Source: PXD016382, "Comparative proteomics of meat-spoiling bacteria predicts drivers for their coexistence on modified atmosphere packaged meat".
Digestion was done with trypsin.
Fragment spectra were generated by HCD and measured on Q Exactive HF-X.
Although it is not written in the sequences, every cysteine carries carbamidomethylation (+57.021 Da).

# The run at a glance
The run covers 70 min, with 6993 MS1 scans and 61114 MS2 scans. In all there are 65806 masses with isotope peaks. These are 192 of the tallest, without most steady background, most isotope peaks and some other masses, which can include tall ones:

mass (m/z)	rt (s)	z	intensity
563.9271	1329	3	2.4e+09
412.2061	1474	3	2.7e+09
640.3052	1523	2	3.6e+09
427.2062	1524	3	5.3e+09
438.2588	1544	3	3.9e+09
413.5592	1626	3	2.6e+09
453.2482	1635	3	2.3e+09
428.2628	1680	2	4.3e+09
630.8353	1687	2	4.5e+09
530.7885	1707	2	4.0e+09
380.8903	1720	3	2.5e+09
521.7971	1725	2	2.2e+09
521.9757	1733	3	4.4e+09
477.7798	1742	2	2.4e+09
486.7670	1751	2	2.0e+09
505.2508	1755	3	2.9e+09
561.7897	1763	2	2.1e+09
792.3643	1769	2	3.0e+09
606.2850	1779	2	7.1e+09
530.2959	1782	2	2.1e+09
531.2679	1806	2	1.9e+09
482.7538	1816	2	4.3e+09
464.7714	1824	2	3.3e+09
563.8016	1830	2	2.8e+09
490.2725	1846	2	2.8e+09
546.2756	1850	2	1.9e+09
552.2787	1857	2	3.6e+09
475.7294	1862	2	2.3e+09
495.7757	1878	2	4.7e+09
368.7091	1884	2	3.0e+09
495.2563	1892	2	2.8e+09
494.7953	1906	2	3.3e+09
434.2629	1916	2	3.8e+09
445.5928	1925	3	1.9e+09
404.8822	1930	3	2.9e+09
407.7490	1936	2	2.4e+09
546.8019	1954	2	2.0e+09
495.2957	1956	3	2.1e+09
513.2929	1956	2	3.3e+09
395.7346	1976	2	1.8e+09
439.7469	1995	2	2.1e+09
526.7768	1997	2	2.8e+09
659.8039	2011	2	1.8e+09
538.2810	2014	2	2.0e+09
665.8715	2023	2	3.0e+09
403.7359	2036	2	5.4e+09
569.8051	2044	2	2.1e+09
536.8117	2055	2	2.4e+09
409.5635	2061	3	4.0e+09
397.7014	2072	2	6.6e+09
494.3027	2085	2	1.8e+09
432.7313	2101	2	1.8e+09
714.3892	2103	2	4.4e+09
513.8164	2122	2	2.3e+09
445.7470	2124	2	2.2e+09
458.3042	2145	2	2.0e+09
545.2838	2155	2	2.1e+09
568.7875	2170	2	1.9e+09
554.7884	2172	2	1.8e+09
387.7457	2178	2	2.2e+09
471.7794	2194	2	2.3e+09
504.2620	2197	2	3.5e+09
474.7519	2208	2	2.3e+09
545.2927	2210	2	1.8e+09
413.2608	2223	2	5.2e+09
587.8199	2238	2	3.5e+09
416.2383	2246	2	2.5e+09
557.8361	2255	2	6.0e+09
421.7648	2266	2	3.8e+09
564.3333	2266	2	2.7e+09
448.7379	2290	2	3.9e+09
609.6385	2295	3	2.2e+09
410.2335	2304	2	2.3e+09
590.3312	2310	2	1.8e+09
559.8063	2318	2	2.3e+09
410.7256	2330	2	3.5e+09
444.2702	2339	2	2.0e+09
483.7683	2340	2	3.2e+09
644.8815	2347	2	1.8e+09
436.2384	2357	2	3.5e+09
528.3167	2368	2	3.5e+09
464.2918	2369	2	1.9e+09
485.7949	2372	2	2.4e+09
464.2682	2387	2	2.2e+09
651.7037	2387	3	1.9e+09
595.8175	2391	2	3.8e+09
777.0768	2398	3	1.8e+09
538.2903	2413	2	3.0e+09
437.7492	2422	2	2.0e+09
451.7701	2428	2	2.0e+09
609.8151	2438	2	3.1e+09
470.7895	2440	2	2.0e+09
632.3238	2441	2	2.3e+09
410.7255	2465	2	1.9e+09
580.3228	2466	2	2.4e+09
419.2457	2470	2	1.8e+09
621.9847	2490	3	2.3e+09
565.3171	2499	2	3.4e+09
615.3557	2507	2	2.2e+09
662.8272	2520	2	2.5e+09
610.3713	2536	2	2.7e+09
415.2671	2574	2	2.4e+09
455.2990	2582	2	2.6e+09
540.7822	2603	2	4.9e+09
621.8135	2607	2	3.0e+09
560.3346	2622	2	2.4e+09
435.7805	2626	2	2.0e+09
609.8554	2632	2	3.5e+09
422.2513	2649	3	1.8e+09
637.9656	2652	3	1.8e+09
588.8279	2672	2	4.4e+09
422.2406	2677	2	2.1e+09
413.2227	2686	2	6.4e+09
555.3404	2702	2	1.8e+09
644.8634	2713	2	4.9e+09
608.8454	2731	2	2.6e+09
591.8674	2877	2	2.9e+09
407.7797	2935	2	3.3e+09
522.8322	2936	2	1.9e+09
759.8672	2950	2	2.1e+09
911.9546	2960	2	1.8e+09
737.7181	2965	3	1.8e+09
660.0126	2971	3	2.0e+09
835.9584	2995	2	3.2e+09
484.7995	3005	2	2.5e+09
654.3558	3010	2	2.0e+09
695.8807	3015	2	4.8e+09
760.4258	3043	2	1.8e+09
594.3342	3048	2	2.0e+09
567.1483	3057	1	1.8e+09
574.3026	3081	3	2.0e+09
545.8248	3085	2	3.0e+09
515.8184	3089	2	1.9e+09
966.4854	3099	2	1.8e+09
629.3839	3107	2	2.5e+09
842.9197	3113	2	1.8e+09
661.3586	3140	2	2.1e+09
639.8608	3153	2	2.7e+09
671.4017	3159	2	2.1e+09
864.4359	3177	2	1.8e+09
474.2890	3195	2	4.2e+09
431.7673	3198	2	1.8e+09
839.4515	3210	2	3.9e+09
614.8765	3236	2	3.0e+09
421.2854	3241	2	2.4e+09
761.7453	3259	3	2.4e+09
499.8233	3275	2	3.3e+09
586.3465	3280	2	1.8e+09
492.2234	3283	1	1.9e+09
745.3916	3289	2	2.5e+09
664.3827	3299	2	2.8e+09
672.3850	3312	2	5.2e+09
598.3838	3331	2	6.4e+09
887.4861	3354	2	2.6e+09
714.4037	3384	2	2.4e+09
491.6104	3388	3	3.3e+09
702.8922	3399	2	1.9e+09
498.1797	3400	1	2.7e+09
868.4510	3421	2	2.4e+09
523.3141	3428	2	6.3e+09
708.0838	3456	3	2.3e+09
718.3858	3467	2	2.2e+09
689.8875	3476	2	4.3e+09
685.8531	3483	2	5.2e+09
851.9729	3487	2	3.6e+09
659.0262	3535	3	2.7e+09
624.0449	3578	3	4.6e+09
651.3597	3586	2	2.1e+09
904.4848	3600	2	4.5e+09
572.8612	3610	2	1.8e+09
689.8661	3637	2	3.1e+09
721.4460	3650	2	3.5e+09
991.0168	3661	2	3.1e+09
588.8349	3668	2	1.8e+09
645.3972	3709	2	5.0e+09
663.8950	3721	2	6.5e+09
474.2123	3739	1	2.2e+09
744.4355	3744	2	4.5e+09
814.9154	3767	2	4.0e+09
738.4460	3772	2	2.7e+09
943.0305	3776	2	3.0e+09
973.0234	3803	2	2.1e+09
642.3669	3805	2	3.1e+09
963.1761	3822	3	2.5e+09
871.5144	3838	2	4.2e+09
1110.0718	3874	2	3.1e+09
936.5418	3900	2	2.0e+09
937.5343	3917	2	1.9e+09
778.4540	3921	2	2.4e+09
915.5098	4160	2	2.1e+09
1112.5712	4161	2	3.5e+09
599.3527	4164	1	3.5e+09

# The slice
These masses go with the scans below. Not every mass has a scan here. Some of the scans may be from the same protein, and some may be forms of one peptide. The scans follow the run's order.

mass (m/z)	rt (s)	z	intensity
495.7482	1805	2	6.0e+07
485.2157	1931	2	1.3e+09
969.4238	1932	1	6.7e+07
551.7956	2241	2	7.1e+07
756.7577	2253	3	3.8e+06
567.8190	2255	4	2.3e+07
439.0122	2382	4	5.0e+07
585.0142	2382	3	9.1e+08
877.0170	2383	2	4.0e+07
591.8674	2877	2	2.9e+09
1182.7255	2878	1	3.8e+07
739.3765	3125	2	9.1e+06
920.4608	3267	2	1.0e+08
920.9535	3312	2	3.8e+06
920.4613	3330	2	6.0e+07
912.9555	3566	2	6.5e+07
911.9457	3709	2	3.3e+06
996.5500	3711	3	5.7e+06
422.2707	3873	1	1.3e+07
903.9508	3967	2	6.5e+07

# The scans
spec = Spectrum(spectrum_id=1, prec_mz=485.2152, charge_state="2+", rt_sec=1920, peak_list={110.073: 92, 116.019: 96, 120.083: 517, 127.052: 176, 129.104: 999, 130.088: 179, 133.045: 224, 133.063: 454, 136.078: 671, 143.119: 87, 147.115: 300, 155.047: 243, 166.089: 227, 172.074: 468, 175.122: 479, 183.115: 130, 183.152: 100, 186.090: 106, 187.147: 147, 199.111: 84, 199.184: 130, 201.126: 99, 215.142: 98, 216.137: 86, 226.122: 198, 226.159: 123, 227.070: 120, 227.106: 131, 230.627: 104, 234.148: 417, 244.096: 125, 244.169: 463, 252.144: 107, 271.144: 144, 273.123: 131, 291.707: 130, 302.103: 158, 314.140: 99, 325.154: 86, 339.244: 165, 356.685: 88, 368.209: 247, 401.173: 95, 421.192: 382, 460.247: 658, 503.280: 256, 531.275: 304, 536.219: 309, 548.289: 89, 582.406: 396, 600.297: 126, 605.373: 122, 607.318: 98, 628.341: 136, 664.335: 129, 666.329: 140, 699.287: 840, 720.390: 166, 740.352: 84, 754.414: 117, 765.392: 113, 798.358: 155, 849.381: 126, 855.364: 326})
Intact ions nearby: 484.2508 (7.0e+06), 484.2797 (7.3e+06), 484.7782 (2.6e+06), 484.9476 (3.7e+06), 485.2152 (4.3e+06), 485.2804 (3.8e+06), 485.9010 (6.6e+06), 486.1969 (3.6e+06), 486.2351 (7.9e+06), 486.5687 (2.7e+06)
Putative peptide: NGVYDMDR
Match confidence: very high, 99%
Other contenders: n/a
Matched peaks: 136.08 (immonium Y), 155.05 (b2-NH3), 172.07 (b2), 175.12 (y1), 271.14 (b3), 273.12 (y2-NH3), 421.19 (y3), 536.22 (y4), 699.29 (y5), 798.36 (y6)
Likely also present: RPGGYCTGFPESK, 3+, precursor 485.90. Ions: 147.12 (y1), 234.15 (y2), 368.21 (b4), 460.25 (y4), 531.28 (b5), 607.32 (y5), 664.34 (y6), 765.39 (y7), 849.38 (b8)

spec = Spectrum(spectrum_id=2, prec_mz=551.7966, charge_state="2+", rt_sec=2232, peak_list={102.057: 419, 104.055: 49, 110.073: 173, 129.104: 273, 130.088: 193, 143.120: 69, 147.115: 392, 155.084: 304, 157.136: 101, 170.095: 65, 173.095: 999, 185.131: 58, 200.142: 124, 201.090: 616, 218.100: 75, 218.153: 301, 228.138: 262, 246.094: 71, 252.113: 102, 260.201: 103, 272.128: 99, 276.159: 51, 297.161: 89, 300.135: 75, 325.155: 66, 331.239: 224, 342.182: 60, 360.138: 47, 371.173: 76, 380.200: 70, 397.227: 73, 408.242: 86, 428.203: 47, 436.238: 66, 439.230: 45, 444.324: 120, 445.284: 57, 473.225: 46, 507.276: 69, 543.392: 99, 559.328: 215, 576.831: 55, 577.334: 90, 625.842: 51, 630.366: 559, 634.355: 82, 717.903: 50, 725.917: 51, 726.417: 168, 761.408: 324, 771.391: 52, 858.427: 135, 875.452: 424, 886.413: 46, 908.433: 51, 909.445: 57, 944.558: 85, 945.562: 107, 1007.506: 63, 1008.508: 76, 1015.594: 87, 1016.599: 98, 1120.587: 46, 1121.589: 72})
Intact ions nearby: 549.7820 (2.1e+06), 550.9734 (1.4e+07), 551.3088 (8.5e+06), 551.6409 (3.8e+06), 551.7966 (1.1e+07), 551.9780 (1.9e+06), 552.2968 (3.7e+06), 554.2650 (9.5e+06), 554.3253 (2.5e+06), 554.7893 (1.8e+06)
Putative peptide: GGINMANNALK
Match confidence: very high, 99%
Other contenders: n/a
Matched peaks: 104.06 (immonium M), 129.10 (y1-H2O), 130.09 (y1-NH3), 147.12 (y1), 200.14 (a3), 228.14 (b3), 260.20 (y2), 300.14 (internal ANN), 325.16 (b4-NH3), 331.24 (y3), 342.18 (b4), 371.17 (internal ANNA), 445.28 (y4), 473.23 (b5), 559.33 (y5), 630.37 (y6), 761.41 (y7), 858.43 (y8-NH3), 875.45 (y8)

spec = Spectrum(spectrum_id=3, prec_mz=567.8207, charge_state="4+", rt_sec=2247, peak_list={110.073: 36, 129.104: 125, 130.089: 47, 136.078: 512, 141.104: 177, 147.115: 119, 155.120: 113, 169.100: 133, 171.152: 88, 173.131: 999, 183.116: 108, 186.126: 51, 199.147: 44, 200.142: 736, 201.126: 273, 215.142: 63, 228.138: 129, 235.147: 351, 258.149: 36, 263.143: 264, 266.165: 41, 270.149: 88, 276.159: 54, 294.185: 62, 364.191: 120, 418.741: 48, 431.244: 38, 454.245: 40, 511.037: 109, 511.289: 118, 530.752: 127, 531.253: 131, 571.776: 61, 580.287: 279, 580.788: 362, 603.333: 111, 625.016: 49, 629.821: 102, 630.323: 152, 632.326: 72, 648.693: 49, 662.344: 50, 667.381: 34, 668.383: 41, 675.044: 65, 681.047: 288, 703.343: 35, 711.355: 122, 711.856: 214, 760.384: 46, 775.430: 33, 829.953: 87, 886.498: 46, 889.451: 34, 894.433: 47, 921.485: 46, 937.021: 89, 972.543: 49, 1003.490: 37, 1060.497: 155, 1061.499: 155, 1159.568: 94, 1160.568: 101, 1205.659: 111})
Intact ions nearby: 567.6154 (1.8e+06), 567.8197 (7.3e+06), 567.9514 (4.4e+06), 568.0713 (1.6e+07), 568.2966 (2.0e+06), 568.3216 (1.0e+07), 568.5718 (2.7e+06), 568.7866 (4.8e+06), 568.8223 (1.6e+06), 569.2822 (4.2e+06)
Putative peptide: NIPATITSHKPGYLIKEEEK
Match confidence: very high, 99%
Other contenders: n/a
Matched peaks: 110.07 (immonium H), 129.10 (y1-H2O), 130.09 (y1-NH3), 136.08 (immonium Y), 147.12 (y1), 200.14 (a2), 228.14 (b2), 258.15 (y2-H2O), 270.15 (internal PAT), 276.16 (y2), 454.25 (internal TSHK), 511.04 (y18++++), 511.29 (y18++++ 13C), 603.33 (y10++), 625.02 (y16+++), 648.69 (y17+++), 662.34 (y5), 667.38 (y11++), 681.05 (y18+++), 775.43 (y6), 829.95 (y14++), 886.50 (y15++), 937.02 (y16++), 972.54 (y17++), 1205.66 (y10)

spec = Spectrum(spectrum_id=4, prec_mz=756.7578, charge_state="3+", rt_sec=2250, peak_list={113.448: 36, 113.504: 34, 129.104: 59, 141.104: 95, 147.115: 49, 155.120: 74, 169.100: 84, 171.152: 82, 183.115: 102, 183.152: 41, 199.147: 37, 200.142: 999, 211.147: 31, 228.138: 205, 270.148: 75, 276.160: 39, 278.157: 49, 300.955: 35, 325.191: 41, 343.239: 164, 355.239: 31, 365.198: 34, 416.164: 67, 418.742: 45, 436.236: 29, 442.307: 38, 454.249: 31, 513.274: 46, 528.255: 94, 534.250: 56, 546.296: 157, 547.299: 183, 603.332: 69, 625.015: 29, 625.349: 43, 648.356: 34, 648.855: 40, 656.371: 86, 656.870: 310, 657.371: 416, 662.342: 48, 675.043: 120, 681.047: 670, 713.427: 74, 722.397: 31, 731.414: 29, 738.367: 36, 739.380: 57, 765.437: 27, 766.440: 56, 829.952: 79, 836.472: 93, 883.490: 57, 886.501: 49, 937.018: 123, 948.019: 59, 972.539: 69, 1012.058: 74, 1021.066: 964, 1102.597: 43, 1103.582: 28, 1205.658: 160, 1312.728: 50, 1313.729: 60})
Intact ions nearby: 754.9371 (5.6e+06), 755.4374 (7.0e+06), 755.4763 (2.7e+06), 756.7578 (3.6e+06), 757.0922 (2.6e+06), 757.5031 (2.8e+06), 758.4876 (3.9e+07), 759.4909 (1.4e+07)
The same neutral mass as scan 3, in a different charge state and at about the same time. Recurring here: scan 3's y5, y10, y10++, y14++, y15++, y16++, y17++ and y18+++.
Putative peptide: NIPATITSHKPGYLIKEEEK
Match confidence: high, 90%
Other contenders: n/a
Matched peaks: 129.10 (y1-H2O), 141.10 (internal PA-CO), 147.12 (y1), 169.10 (internal PA), 183.15 (internal IP-CO), 200.14 (a2), 211.15 (internal IP), 228.14 (b2), 270.15 (internal PAT), 276.16 (y2), 325.19 (b3), 454.25 (internal TSHK), 534.25 (y4), 546.30 (y9-NH3++), 603.33 (y10++), 662.34 (y5), 681.05 (y18+++), 829.95 (y14++), 886.50 (y15++), 937.02 (y16++), 972.54 (y17++), 1012.06 (y18-H2O++), 1021.07 (y18++), 1205.66 (y10)

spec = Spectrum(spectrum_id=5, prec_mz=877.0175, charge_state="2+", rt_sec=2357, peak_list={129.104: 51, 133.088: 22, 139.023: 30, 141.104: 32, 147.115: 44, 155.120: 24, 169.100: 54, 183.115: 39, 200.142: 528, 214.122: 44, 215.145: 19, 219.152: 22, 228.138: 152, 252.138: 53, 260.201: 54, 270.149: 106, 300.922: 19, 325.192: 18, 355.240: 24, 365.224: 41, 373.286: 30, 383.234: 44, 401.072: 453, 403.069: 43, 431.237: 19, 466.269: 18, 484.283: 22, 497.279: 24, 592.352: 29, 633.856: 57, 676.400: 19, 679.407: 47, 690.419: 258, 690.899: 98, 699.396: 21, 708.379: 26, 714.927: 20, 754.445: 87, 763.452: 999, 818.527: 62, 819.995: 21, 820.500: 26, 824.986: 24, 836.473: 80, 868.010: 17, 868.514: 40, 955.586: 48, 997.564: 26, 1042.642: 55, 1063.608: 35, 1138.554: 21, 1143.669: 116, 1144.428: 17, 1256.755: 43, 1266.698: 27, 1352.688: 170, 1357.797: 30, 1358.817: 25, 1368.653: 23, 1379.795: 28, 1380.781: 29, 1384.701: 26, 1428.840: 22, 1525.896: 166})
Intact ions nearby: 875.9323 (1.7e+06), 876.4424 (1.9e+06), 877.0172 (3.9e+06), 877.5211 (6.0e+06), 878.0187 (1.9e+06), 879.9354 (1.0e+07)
Against scan 4, this peptide measures about 515.23 Da lighter. Shared peaks include that scan's b2, b3 and y1. Shifted by that mass, divided by the ion's charge: scan 4's y16++ to 679.41 (y12++ here), y17++ to 714.93 (y13++ here), y18++ to 763.45 (y14++ here).
Putative peptide: NIPATITSHKPGYLIK
Match confidence: very high, 99%
Other contenders: n/a
Matched peaks: 129.10 (y1-H2O), 141.10 (internal PA-CO), 147.12 (y1), 169.10 (internal PA), 200.14 (a2), 228.14 (b2), 252.14 (internal PAT-H2O), 260.20 (y2), 270.15 (internal PAT), 325.19 (b3), 373.29 (y3), 383.23 (internal IPAT), 431.24 (internal PGYL), 484.28 (internal PATIT), 497.28 (b5), 592.35 (b6-H2O), 679.41 (y12++), 714.93 (y13++), 754.45 (y14-H2O++), 763.45 (y14++), 818.53 (y7), 820.00 (y15++), 820.50 (y15++ 13C), 868.01 (parent-H2O++), 955.59 (y8), 1063.61 (b10), 1143.67 (y10), 1256.76 (y11), 1357.80 (y12), 1428.84 (y13), 1525.90 (y14)

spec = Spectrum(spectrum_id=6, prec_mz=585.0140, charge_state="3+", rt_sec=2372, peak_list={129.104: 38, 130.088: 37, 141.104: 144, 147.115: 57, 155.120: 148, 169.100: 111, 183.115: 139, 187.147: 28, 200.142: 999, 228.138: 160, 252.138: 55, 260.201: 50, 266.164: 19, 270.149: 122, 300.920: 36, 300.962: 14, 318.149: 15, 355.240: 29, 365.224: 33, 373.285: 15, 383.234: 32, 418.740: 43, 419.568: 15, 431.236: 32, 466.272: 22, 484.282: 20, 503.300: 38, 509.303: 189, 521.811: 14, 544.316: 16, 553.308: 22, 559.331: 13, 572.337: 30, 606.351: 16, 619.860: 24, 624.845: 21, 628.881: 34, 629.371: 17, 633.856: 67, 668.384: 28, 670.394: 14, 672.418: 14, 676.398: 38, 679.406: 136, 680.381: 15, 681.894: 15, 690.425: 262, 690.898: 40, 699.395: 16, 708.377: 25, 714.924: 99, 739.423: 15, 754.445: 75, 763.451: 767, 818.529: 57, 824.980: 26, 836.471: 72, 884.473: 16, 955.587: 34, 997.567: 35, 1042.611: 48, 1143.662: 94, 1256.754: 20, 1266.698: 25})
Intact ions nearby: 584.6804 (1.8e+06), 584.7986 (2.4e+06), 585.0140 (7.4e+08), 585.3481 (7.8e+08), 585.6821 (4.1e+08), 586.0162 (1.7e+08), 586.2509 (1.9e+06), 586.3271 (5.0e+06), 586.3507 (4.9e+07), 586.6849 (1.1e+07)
The same neutral mass as scan 5, in a different charge state and at about the same time. Shared peaks include scan 5's y3, y7, y8, y10, y11, y12++, y13++ and y14++.
Putative peptide: NIPATITSHKPGYLIK
Match confidence: very high, 99%
Other contenders: n/a
Matched peaks: 129.10 (y1-H2O), 130.09 (y1-NH3), 141.10 (internal PA-CO), 147.12 (y1), 169.10 (internal PA), 187.15 (y3++), 200.14 (a2), 228.14 (b2), 252.14 (internal PAT-H2O), 260.20 (y2), 266.16 (internal HK), 270.15 (internal PAT), 318.15 (internal PGY), 373.29 (y3), 383.23 (internal IPAT), 431.24 (internal PGYL), 484.28 (internal PATIT), 509.30 (y14+++), 521.81 (y9++), 572.34 (y10++), 628.88 (y11++), 670.39 (y12-H2O++), 679.41 (y12++), 690.43 (y6), 714.92 (y13++), 754.45 (y14-H2O++), 763.45 (y14++), 818.53 (y7), 955.59 (y8), 1042.61 (y9), 1143.66 (y10), 1256.75 (y11)

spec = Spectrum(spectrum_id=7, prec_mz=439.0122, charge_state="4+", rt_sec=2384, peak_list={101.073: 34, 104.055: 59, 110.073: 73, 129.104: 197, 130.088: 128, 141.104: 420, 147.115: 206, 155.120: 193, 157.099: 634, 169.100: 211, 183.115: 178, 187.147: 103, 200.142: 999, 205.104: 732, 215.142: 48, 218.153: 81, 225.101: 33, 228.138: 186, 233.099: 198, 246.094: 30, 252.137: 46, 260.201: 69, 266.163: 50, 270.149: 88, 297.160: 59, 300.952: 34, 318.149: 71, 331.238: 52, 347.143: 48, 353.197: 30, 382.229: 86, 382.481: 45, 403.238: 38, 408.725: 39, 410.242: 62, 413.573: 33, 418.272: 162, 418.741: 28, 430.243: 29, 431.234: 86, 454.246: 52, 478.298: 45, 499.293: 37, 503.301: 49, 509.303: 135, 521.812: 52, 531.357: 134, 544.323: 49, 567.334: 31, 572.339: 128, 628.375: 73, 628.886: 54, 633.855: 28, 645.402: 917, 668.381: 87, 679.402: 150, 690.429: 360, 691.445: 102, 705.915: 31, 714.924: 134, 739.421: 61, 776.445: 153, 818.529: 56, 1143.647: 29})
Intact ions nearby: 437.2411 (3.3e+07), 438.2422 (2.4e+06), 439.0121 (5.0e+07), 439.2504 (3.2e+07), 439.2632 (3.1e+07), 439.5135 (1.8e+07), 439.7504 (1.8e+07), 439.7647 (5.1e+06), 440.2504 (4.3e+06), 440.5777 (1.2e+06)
Same neutral mass as scan 6, at another charge and at about the same time. Recurring here: that scan's y6, y7, y9++, y10++, y11++, y12++, y13++ and y14+++.
Putative peptide: NIPATITSHKPGYLIK
Match confidence: very high, 99%
Other contenders: n/a
Matched peaks: 110.07 (immonium H), 129.10 (y1-H2O), 130.09 (y1-NH3), 147.12 (y1), 187.15 (y3++), 200.14 (a2), 228.14 (b2), 252.14 (internal PAT-H2O), 260.20 (y2), 270.15 (internal PAT), 318.15 (internal PGY), 353.20 (internal SHK), 382.23 (y14++++), 382.48 (y14++++ 13C), 431.23 (internal PGYL), 454.25 (internal TSHK), 478.30 (y8++), 509.30 (y14+++), 521.81 (y9++), 544.32 (internal PGYLI), 572.34 (y10++), 628.89 (y11++), 679.40 (y12++), 690.43 (y6), 705.92 (y13-H2O++), 714.92 (y13++), 818.53 (y7)

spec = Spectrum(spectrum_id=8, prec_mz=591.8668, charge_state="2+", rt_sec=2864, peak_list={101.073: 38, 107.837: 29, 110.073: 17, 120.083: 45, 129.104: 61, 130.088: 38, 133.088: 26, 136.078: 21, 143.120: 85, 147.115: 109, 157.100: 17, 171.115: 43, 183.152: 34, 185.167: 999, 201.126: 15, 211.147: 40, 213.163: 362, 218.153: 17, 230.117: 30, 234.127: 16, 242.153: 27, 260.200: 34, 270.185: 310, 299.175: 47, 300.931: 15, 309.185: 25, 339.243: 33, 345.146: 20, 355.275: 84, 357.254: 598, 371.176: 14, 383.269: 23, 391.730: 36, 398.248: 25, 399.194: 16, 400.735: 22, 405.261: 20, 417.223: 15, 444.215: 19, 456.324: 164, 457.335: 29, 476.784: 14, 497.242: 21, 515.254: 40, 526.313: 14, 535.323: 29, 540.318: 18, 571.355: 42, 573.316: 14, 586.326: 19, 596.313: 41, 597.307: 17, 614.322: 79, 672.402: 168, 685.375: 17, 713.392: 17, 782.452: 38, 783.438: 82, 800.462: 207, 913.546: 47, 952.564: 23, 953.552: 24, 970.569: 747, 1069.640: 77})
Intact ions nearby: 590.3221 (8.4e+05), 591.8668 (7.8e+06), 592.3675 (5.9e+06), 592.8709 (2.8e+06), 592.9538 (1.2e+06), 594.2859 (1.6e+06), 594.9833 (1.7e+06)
Putative peptide: IVGLQTDVPLK
Match confidence: very high, 99%
Other contenders: n/a
Matched peaks: 101.07 (immonium Q), 129.10 (y1-H2O), 130.09 (y1-NH3), 143.12 (internal GL-CO), 147.12 (y1), 157.10 (internal VG), 171.12 (internal GL), 183.15 (internal PL-CO), 185.17 (a2), 211.15 (internal PL), 213.16 (b2), 230.12 (internal QT), 242.15 (internal LQ), 260.20 (y2), 270.19 (b3), 299.18 (internal GLQ), 339.24 (y3-H2O), 345.15 (internal QTD), 355.28 (a4), 357.25 (y3), 383.27 (b4), 391.73 (y7-H2O++), 398.25 (internal VGLQ), 400.74 (y7++), 444.22 (internal QTDV), 456.32 (y4), 476.78 (y9-H2O++), 526.31 (y10-H2O++), 535.32 (y10++), 571.36 (y5), 672.40 (y6), 782.45 (y7-H2O), 783.44 (y7-NH3), 800.46 (y7), 913.55 (y8), 952.56 (y9-H2O), 970.57 (y9), 1069.64 (y10)

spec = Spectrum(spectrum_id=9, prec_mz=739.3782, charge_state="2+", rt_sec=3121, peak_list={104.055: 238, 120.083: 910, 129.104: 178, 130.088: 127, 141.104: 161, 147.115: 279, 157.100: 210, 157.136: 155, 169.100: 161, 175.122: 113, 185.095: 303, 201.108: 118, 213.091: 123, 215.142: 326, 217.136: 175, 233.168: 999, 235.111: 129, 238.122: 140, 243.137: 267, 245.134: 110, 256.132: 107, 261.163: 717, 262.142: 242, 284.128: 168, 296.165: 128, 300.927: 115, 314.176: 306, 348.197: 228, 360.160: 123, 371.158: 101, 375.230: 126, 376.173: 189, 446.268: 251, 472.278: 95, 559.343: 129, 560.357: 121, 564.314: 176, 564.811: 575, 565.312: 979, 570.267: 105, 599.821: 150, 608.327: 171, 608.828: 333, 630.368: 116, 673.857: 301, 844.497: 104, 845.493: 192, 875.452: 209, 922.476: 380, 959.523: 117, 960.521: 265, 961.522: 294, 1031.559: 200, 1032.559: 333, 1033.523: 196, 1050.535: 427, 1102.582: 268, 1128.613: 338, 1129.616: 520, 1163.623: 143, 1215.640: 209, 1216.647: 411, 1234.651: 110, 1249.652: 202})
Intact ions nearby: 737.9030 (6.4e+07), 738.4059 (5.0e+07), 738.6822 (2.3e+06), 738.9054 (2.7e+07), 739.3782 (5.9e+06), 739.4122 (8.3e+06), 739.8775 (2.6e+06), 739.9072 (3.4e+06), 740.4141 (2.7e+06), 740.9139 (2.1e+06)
Compared with scan 2, the neutral mass is about 375.16 Da heavier. Shared peaks include scan 2's y1, y6 and y8.
Putative peptide: MPFGGINMANNALK
Match confidence: high, 90%
Other contenders: n/a
Matched peaks: 104.06 (immonium M), 120.08 (immonium F), 129.10 (y1-H2O), 130.09 (y1-NH3), 147.12 (y1), 201.11 (a2), 376.17 (b3), 630.37 (y6), 673.86 (y13++), 875.45 (y8), 1102.58 (y11), 1249.65 (y12)

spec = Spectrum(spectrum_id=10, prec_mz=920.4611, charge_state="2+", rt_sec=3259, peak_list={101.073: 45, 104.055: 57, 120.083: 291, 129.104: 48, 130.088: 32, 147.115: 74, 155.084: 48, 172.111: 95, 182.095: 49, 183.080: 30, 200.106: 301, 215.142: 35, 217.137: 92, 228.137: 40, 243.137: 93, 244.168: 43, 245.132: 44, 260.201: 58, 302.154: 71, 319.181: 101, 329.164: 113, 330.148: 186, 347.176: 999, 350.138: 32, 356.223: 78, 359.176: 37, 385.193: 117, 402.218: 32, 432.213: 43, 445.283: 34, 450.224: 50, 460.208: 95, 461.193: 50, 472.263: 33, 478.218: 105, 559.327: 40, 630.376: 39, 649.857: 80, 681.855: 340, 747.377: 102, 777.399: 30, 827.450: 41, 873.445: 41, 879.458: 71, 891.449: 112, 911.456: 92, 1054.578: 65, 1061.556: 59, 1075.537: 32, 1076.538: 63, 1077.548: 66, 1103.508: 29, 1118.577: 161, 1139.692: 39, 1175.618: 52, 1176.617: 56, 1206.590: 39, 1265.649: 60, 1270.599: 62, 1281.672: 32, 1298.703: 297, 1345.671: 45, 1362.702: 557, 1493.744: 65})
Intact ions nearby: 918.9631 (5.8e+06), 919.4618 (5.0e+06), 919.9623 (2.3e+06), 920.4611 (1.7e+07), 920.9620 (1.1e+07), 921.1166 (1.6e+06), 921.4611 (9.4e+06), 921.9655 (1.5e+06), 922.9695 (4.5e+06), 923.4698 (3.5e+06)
Against scan 2, the neutral mass is about 737.33 Da heavier. Recurring here: scan 2's y1, y2, y4 and y5.
Putative peptide: QAFMPFGGINM(+15.99)ANNALK
Match confidence: very high, 99%
Other contenders: n/a
Matched peaks: 101.07 (a1), 104.06 (immonium M), 120.08 (immonium F), 129.10 (y1-H2O), 130.09 (y1-NH3), 147.12 (y1), 172.11 (a2), 182.10 (b2-H2O), 183.08 (b2-NH3), 200.11 (b2), 217.14 (internal PF-CO), 228.14 (internal IN), 245.13 (internal PF), 260.20 (y2), 302.15 (internal PFG), 319.18 (a3), 329.16 (b3-H2O), 330.15 (b3-NH3), 347.18 (b3), 359.18 (internal PFGG), 445.28 (y4), 450.22 (a4), 460.21 (b4-H2O), 461.19 (b4-NH3), 472.26 (internal PFGGI), 478.22 (b4), 559.33 (y5), 649.86 (y13-CH4SO++), 681.86 (y13++), 747.38 (y14++), 777.40 (y7), 827.45 (y8-CH4SO), 891.45 (y8), 911.46 (parent-H2O++), 1054.58 (y11-CH4SO), 1061.56 (y10), 1118.58 (y11), 1265.65 (y12), 1298.70 (y13-CH4SO), 1345.67 (y13-NH3), 1362.70 (y13), 1493.74 (y14)

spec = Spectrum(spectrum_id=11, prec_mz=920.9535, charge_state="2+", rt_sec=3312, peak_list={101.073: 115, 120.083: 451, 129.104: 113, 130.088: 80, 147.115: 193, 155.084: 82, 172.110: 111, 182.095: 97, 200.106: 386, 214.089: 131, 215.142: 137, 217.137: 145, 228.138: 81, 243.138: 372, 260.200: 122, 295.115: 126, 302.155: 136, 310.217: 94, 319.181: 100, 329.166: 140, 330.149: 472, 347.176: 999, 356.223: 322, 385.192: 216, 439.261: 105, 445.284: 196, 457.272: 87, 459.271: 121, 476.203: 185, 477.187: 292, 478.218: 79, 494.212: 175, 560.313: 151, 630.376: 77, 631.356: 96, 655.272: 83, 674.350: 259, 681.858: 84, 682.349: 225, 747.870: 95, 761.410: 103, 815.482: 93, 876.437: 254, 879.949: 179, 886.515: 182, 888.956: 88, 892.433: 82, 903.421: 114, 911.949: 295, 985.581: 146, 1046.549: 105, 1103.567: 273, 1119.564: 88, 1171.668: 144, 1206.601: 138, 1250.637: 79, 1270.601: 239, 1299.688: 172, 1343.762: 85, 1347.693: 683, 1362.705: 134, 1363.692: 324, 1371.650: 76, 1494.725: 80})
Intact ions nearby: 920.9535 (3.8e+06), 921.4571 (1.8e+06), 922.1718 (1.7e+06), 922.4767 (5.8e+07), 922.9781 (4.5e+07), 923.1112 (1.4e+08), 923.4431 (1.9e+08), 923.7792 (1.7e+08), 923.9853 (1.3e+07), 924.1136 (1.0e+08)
Against scan 10, the neutral mass is about 0.98 Da heavier. The peaks in common include that scan's b2, b3, y1, y2 and y4. Shifted by that mass, divided by the ion's charge: scan 10's y5 to 560.31, y14 to 1494.73, y14++ to 747.87.
Putative peptide: QAFM(+15.99)PFGGINMAN(+0.98)NALK
Match confidence: moderate, 75%
Other contenders: QAFM(+15.99)PFGGIN(+0.98)MANNALK (very low, 20%)
Same sequence; the site is what is uncertain.
Matched peaks, taking the likeliest candidate: 101.07 (a1), 120.08 (immonium F), 129.10 (y1-H2O), 130.09 (y1-NH3), 147.12 (y1), 172.11 (a2), 182.10 (b2-H2O), 200.11 (b2), 228.14 (internal IN), 260.20 (y2), 295.12 (internal FM(+15.99)), 302.16 (internal PFG), 319.18 (a3), 329.17 (b3-H2O), 330.15 (b3-NH3), 347.18 (b3), 445.28 (y4), 476.20 (b4-H2O), 477.19 (b4-NH3), 494.21 (b4), 560.31 (y5), 631.36 (y6), 674.35 (y13++), 747.87 (y14++), 876.44 (y8), 888.96 (parent-CH4SO++), 911.95 (parent-H2O++), 1046.55 (y10), 1103.57 (y11), 1250.64 (y12), 1347.69 (y13), 1494.73 (y14)

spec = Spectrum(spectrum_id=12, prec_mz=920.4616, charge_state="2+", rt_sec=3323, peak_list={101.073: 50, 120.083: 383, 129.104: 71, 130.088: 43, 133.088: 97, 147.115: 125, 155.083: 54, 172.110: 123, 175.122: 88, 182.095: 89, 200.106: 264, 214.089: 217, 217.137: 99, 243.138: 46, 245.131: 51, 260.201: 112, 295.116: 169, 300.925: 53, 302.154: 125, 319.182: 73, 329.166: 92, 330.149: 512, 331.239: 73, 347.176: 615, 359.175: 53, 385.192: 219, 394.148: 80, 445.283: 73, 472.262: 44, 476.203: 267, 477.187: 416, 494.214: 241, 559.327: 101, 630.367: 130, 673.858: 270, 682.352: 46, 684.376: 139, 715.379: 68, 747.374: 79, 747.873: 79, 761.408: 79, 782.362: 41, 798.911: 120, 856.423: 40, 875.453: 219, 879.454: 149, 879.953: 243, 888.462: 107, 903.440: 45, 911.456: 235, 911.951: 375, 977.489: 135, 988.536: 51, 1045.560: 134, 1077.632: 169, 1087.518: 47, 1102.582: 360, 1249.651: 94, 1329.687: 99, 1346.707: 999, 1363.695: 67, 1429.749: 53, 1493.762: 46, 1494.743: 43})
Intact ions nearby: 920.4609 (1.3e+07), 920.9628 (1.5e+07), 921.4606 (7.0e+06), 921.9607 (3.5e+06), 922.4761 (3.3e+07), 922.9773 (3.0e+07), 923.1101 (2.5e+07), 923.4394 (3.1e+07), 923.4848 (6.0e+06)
The same precursor as scan 10. A modification may sit on another residue here, which would move the fragments between the two sites. Shared peaks include scan 10's b2, b3, y1, y2, y4, y5 and y14++.
Putative peptide: QAFM(+15.99)PFGGINMANNALK
Match confidence: very high, 99%
Other contenders: n/a
Matched peaks: 101.07 (a1), 120.08 (immonium F), 129.10 (y1-H2O), 130.09 (y1-NH3), 147.12 (y1), 172.11 (a2), 182.10 (b2-H2O), 200.11 (b2), 217.14 (internal PF-CO), 245.13 (internal PF), 260.20 (y2), 295.12 (internal FM(+15.99)), 302.15 (internal PFG), 319.18 (a3), 329.17 (b3-H2O), 330.15 (b3-NH3), 331.24 (y3), 347.18 (b3), 359.18 (internal PFGG), 445.28 (y4), 472.26 (internal PFGGI), 476.20 (b4-H2O), 477.19 (b4-NH3), 494.21 (b4), 559.33 (y5), 630.37 (y6), 673.86 (y13++), 715.38 (y14-CH4SO++), 747.37 (y14++), 747.87 (y14++ 13C), 761.41 (y7), 856.42 (y16++), 875.45 (y8), 888.46 (parent-CH4SO++), 911.46 (parent-H2O++), 911.95 (parent-NH3++), 988.54 (y9), 1045.56 (y10), 1102.58 (y11), 1249.65 (y12), 1329.69 (y13-NH3), 1346.71 (y13), 1429.75 (y14-CH4SO)

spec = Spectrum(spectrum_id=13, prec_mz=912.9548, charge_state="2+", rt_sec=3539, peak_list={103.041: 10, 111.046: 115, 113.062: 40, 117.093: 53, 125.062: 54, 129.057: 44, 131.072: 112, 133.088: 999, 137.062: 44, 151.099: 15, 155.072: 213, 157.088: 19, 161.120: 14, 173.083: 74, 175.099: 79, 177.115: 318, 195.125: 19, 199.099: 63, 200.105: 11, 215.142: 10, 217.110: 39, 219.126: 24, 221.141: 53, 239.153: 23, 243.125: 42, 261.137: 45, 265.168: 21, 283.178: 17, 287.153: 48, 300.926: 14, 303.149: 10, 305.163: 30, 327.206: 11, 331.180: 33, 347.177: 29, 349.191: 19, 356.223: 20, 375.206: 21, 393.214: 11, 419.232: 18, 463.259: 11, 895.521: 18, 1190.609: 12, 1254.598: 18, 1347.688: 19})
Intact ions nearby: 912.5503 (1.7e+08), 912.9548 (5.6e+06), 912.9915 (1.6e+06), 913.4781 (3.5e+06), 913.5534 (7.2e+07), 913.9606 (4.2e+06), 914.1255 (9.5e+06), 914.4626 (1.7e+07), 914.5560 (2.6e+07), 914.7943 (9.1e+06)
Putative peptide: unassigned

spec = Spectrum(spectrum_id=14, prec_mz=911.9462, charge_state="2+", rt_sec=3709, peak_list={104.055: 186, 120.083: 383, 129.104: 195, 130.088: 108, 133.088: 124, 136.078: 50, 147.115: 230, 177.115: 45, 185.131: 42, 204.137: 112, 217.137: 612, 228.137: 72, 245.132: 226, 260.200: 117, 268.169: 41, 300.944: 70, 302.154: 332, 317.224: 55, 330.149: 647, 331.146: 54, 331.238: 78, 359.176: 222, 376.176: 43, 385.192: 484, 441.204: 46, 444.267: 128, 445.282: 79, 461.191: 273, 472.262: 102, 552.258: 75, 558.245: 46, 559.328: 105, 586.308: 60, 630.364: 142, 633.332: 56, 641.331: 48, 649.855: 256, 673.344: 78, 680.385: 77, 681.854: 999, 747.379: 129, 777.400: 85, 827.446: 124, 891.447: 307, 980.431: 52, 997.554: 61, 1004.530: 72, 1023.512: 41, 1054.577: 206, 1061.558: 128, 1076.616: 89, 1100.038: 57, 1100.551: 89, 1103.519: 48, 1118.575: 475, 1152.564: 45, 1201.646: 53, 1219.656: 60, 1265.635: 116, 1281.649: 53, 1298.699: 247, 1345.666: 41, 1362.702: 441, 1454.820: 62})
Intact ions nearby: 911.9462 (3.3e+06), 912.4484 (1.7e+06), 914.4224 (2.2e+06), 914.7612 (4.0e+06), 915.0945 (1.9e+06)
Compared with scan 10, this peptide measures about 17.03 Da lighter. Shared peaks include that scan's y5, y7, y8, y10, y11, y13, y13++ and y14++. Moved by the same mass: scan 10's b3 to 330.15, b4 to 461.19.
Putative peptide: (-17.03)-QAFMPFGGINM(+15.99)ANNALK
Match confidence: very high, 99%
Other contenders: n/a
Matched peaks: 104.06 (immonium M), 120.08 (immonium F), 129.10 (y1-H2O), 130.09 (y1-NH3), 147.12 (y1), 185.13 (internal AL), 217.14 (internal PF-CO), 228.14 (internal IN), 245.13 (internal PF), 260.20 (y2), 302.15 (a3), 330.15 (b3), 331.24 (y3), 359.18 (internal PFGG), 376.18 (internal FMP), 445.28 (y4), 461.19 (b4), 472.26 (internal PFGGI), 558.25 (b5), 559.33 (y5), 586.31 (internal PFGGIN), 630.36 (y6), 633.33 (y12++), 649.86 (y13-CH4SO++), 673.34 (y13-NH3++), 681.85 (y13++), 747.38 (y14++), 777.40 (y7), 827.45 (y8-CH4SO), 891.45 (y8), 997.55 (y10-CH4SO), 1004.53 (y9), 1054.58 (y11-CH4SO), 1061.56 (y10), 1118.58 (y11), 1201.65 (y12-CH4SO), 1298.70 (y13-CH4SO), 1345.67 (y13-NH3), 1362.70 (y13)

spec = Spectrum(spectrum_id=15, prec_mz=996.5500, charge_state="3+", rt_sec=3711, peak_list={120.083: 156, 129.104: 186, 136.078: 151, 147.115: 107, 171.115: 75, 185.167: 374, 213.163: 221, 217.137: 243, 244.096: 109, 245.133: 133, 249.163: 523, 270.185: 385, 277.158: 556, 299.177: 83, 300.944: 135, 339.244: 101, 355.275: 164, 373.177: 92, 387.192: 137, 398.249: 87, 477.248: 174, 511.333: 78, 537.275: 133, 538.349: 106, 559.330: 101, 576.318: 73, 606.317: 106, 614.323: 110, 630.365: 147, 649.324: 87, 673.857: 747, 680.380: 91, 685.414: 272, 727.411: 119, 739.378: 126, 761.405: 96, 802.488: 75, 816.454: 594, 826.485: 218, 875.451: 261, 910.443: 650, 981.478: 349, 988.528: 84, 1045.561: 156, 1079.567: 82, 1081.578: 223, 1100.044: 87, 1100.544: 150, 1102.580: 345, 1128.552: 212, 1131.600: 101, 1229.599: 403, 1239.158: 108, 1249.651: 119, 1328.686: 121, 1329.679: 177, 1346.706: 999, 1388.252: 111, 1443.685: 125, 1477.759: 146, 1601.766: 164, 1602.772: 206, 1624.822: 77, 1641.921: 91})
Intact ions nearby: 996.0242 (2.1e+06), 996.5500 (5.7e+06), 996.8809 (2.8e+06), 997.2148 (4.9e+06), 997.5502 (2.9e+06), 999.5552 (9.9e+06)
Compared with scan 9, this peptide measures about 1509.89 Da heavier. The peaks in common include that scan's y1, y6, y8, y11, y12 and y13++.
Putative peptide: IVGLQTDVPLKQAFMPFGGINMANNALK
Match confidence: very high, 99%
Other contenders: n/a
Matched peaks: 120.08 (immonium F), 129.10 (y1-H2O), 147.12 (y1), 171.12 (internal GL), 185.17 (a2), 213.16 (b2), 217.14 (internal PF-CO), 245.13 (internal PF), 270.19 (b3), 299.18 (internal GLQ), 339.24 (internal PLK), 398.25 (internal VGLQ), 511.33 (b5), 559.33 (y5), 630.37 (y6), 673.86 (y13++), 685.41 (internal PLKQAF), 727.41 (b7), 739.38 (y14++), 761.41 (y7), 826.49 (b8), 875.45 (y8), 988.53 (y9), 1045.56 (y10), 1081.58 (y20++), 1102.58 (y11), 1239.16 (y23++), 1249.65 (y12), 1329.68 (y13-NH3), 1346.71 (y13), 1388.25 (y26++), 1477.76 (y14), 1624.82 (y15), 1641.92 (b15)
Likely also present: YIIGTDVTFAPFEFQDK, 2+, precursor 996.01. Ions: 277.16 (b2), 537.28 (y4), 910.44 (y7), 981.48 (y8), 1128.55 (y9), 1229.60 (y10), 1601.77 (y14)

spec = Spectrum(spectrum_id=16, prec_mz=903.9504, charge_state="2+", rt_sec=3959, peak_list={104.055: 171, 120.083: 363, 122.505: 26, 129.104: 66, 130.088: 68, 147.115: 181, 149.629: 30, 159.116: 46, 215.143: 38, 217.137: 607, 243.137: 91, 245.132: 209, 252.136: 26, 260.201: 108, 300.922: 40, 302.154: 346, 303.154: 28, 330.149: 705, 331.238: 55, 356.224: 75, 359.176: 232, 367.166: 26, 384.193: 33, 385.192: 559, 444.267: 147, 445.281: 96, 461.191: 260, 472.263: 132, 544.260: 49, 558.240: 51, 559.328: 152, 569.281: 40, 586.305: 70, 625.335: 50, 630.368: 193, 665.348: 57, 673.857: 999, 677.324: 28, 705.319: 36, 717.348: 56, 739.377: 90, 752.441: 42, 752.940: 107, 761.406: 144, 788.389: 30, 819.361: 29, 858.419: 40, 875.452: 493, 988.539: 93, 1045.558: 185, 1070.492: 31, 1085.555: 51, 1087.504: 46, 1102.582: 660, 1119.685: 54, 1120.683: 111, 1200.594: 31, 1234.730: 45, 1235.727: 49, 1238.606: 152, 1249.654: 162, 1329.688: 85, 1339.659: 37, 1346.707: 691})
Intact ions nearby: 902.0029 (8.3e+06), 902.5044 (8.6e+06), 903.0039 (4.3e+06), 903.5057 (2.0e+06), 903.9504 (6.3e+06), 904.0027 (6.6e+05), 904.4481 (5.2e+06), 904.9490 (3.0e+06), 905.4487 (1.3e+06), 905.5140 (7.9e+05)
Against scan 14, the neutral mass is about 15.99 Da lighter. Recurring here: that scan's b4, b5, y1, y2, y3, y4, y5 and y6. Shifted by that mass: that scan's y7 to 761.41, y8 to 875.45, y9 to 988.54, y10 to 1045.56, y11 to 1102.58.
Putative peptide: (-17.03)-QAFMPFGGINMANNALK
Match confidence: very high, 99%
Other contenders: n/a
Matched peaks: 104.06 (immonium M), 120.08 (immonium F), 129.10 (y1-H2O), 130.09 (y1-NH3), 147.12 (y1), 217.14 (internal PF-CO), 245.13 (internal PF), 260.20 (y2), 302.15 (a3), 330.15 (b3), 331.24 (y3), 359.18 (internal PFGG), 445.28 (y4), 461.19 (b4), 472.26 (internal PFGGI), 558.24 (b5), 559.33 (y5), 586.31 (internal PFGGIN), 625.34 (y12++), 630.37 (y6), 665.35 (y13-NH3++), 673.86 (y13++), 677.32 (a6), 705.32 (b6), 739.38 (y14++), 761.41 (y7), 819.36 (b8), 858.42 (y8-NH3), 875.45 (y8), 988.54 (y9), 1045.56 (y10), 1085.56 (y11-NH3), 1102.58 (y11), 1249.65 (y12), 1329.69 (y13-NH3), 1346.71 (y13)

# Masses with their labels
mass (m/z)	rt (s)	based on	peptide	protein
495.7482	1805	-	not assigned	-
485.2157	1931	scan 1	NGVYDMDR	pflB
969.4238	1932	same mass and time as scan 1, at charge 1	NGVYDMDR	pflB
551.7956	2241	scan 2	GGINMANNALK	pflB
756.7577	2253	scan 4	NIPATITSHKPGYLIKEEEK	pflB
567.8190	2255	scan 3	NIPATITSHKPGYLIKEEEK	pflB
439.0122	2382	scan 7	NIPATITSHKPGYLIK	pflB
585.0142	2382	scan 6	NIPATITSHKPGYLIK	pflB
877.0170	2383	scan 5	NIPATITSHKPGYLIK	pflB
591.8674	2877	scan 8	IVGLQTDVPLK	pflB
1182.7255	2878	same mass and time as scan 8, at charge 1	IVGLQTDVPLK	pflB
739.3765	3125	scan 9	MPFGGINMANNALK	pflB
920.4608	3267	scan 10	QAFMPFGGINM(+15.99)ANNALK	pflB
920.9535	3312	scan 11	QAFM(+15.99)PFGGINMAN(+0.98)NALK (site uncertain)	pflB
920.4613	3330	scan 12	QAFM(+15.99)PFGGINMANNALK	pflB
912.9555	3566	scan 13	not assigned	-
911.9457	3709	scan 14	(-17.03)-QAFMPFGGINM(+15.99)ANNALK	pflB
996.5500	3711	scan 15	IVGLQTDVPLKQAFMPFGGINMANNALK	pflB
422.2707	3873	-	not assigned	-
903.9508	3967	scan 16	(-17.03)-QAFMPFGGINMANNALK	pflB

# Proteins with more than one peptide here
- Scans 1, 2, 3, 4, 5, 6, 7, 8, 9, 10, 11, 12, 14, 15 and 16: 8 peptides of Formate acetyltransferase (pflB, A0A2R8A076). These scans cover residues 61-116 of its 748 residues.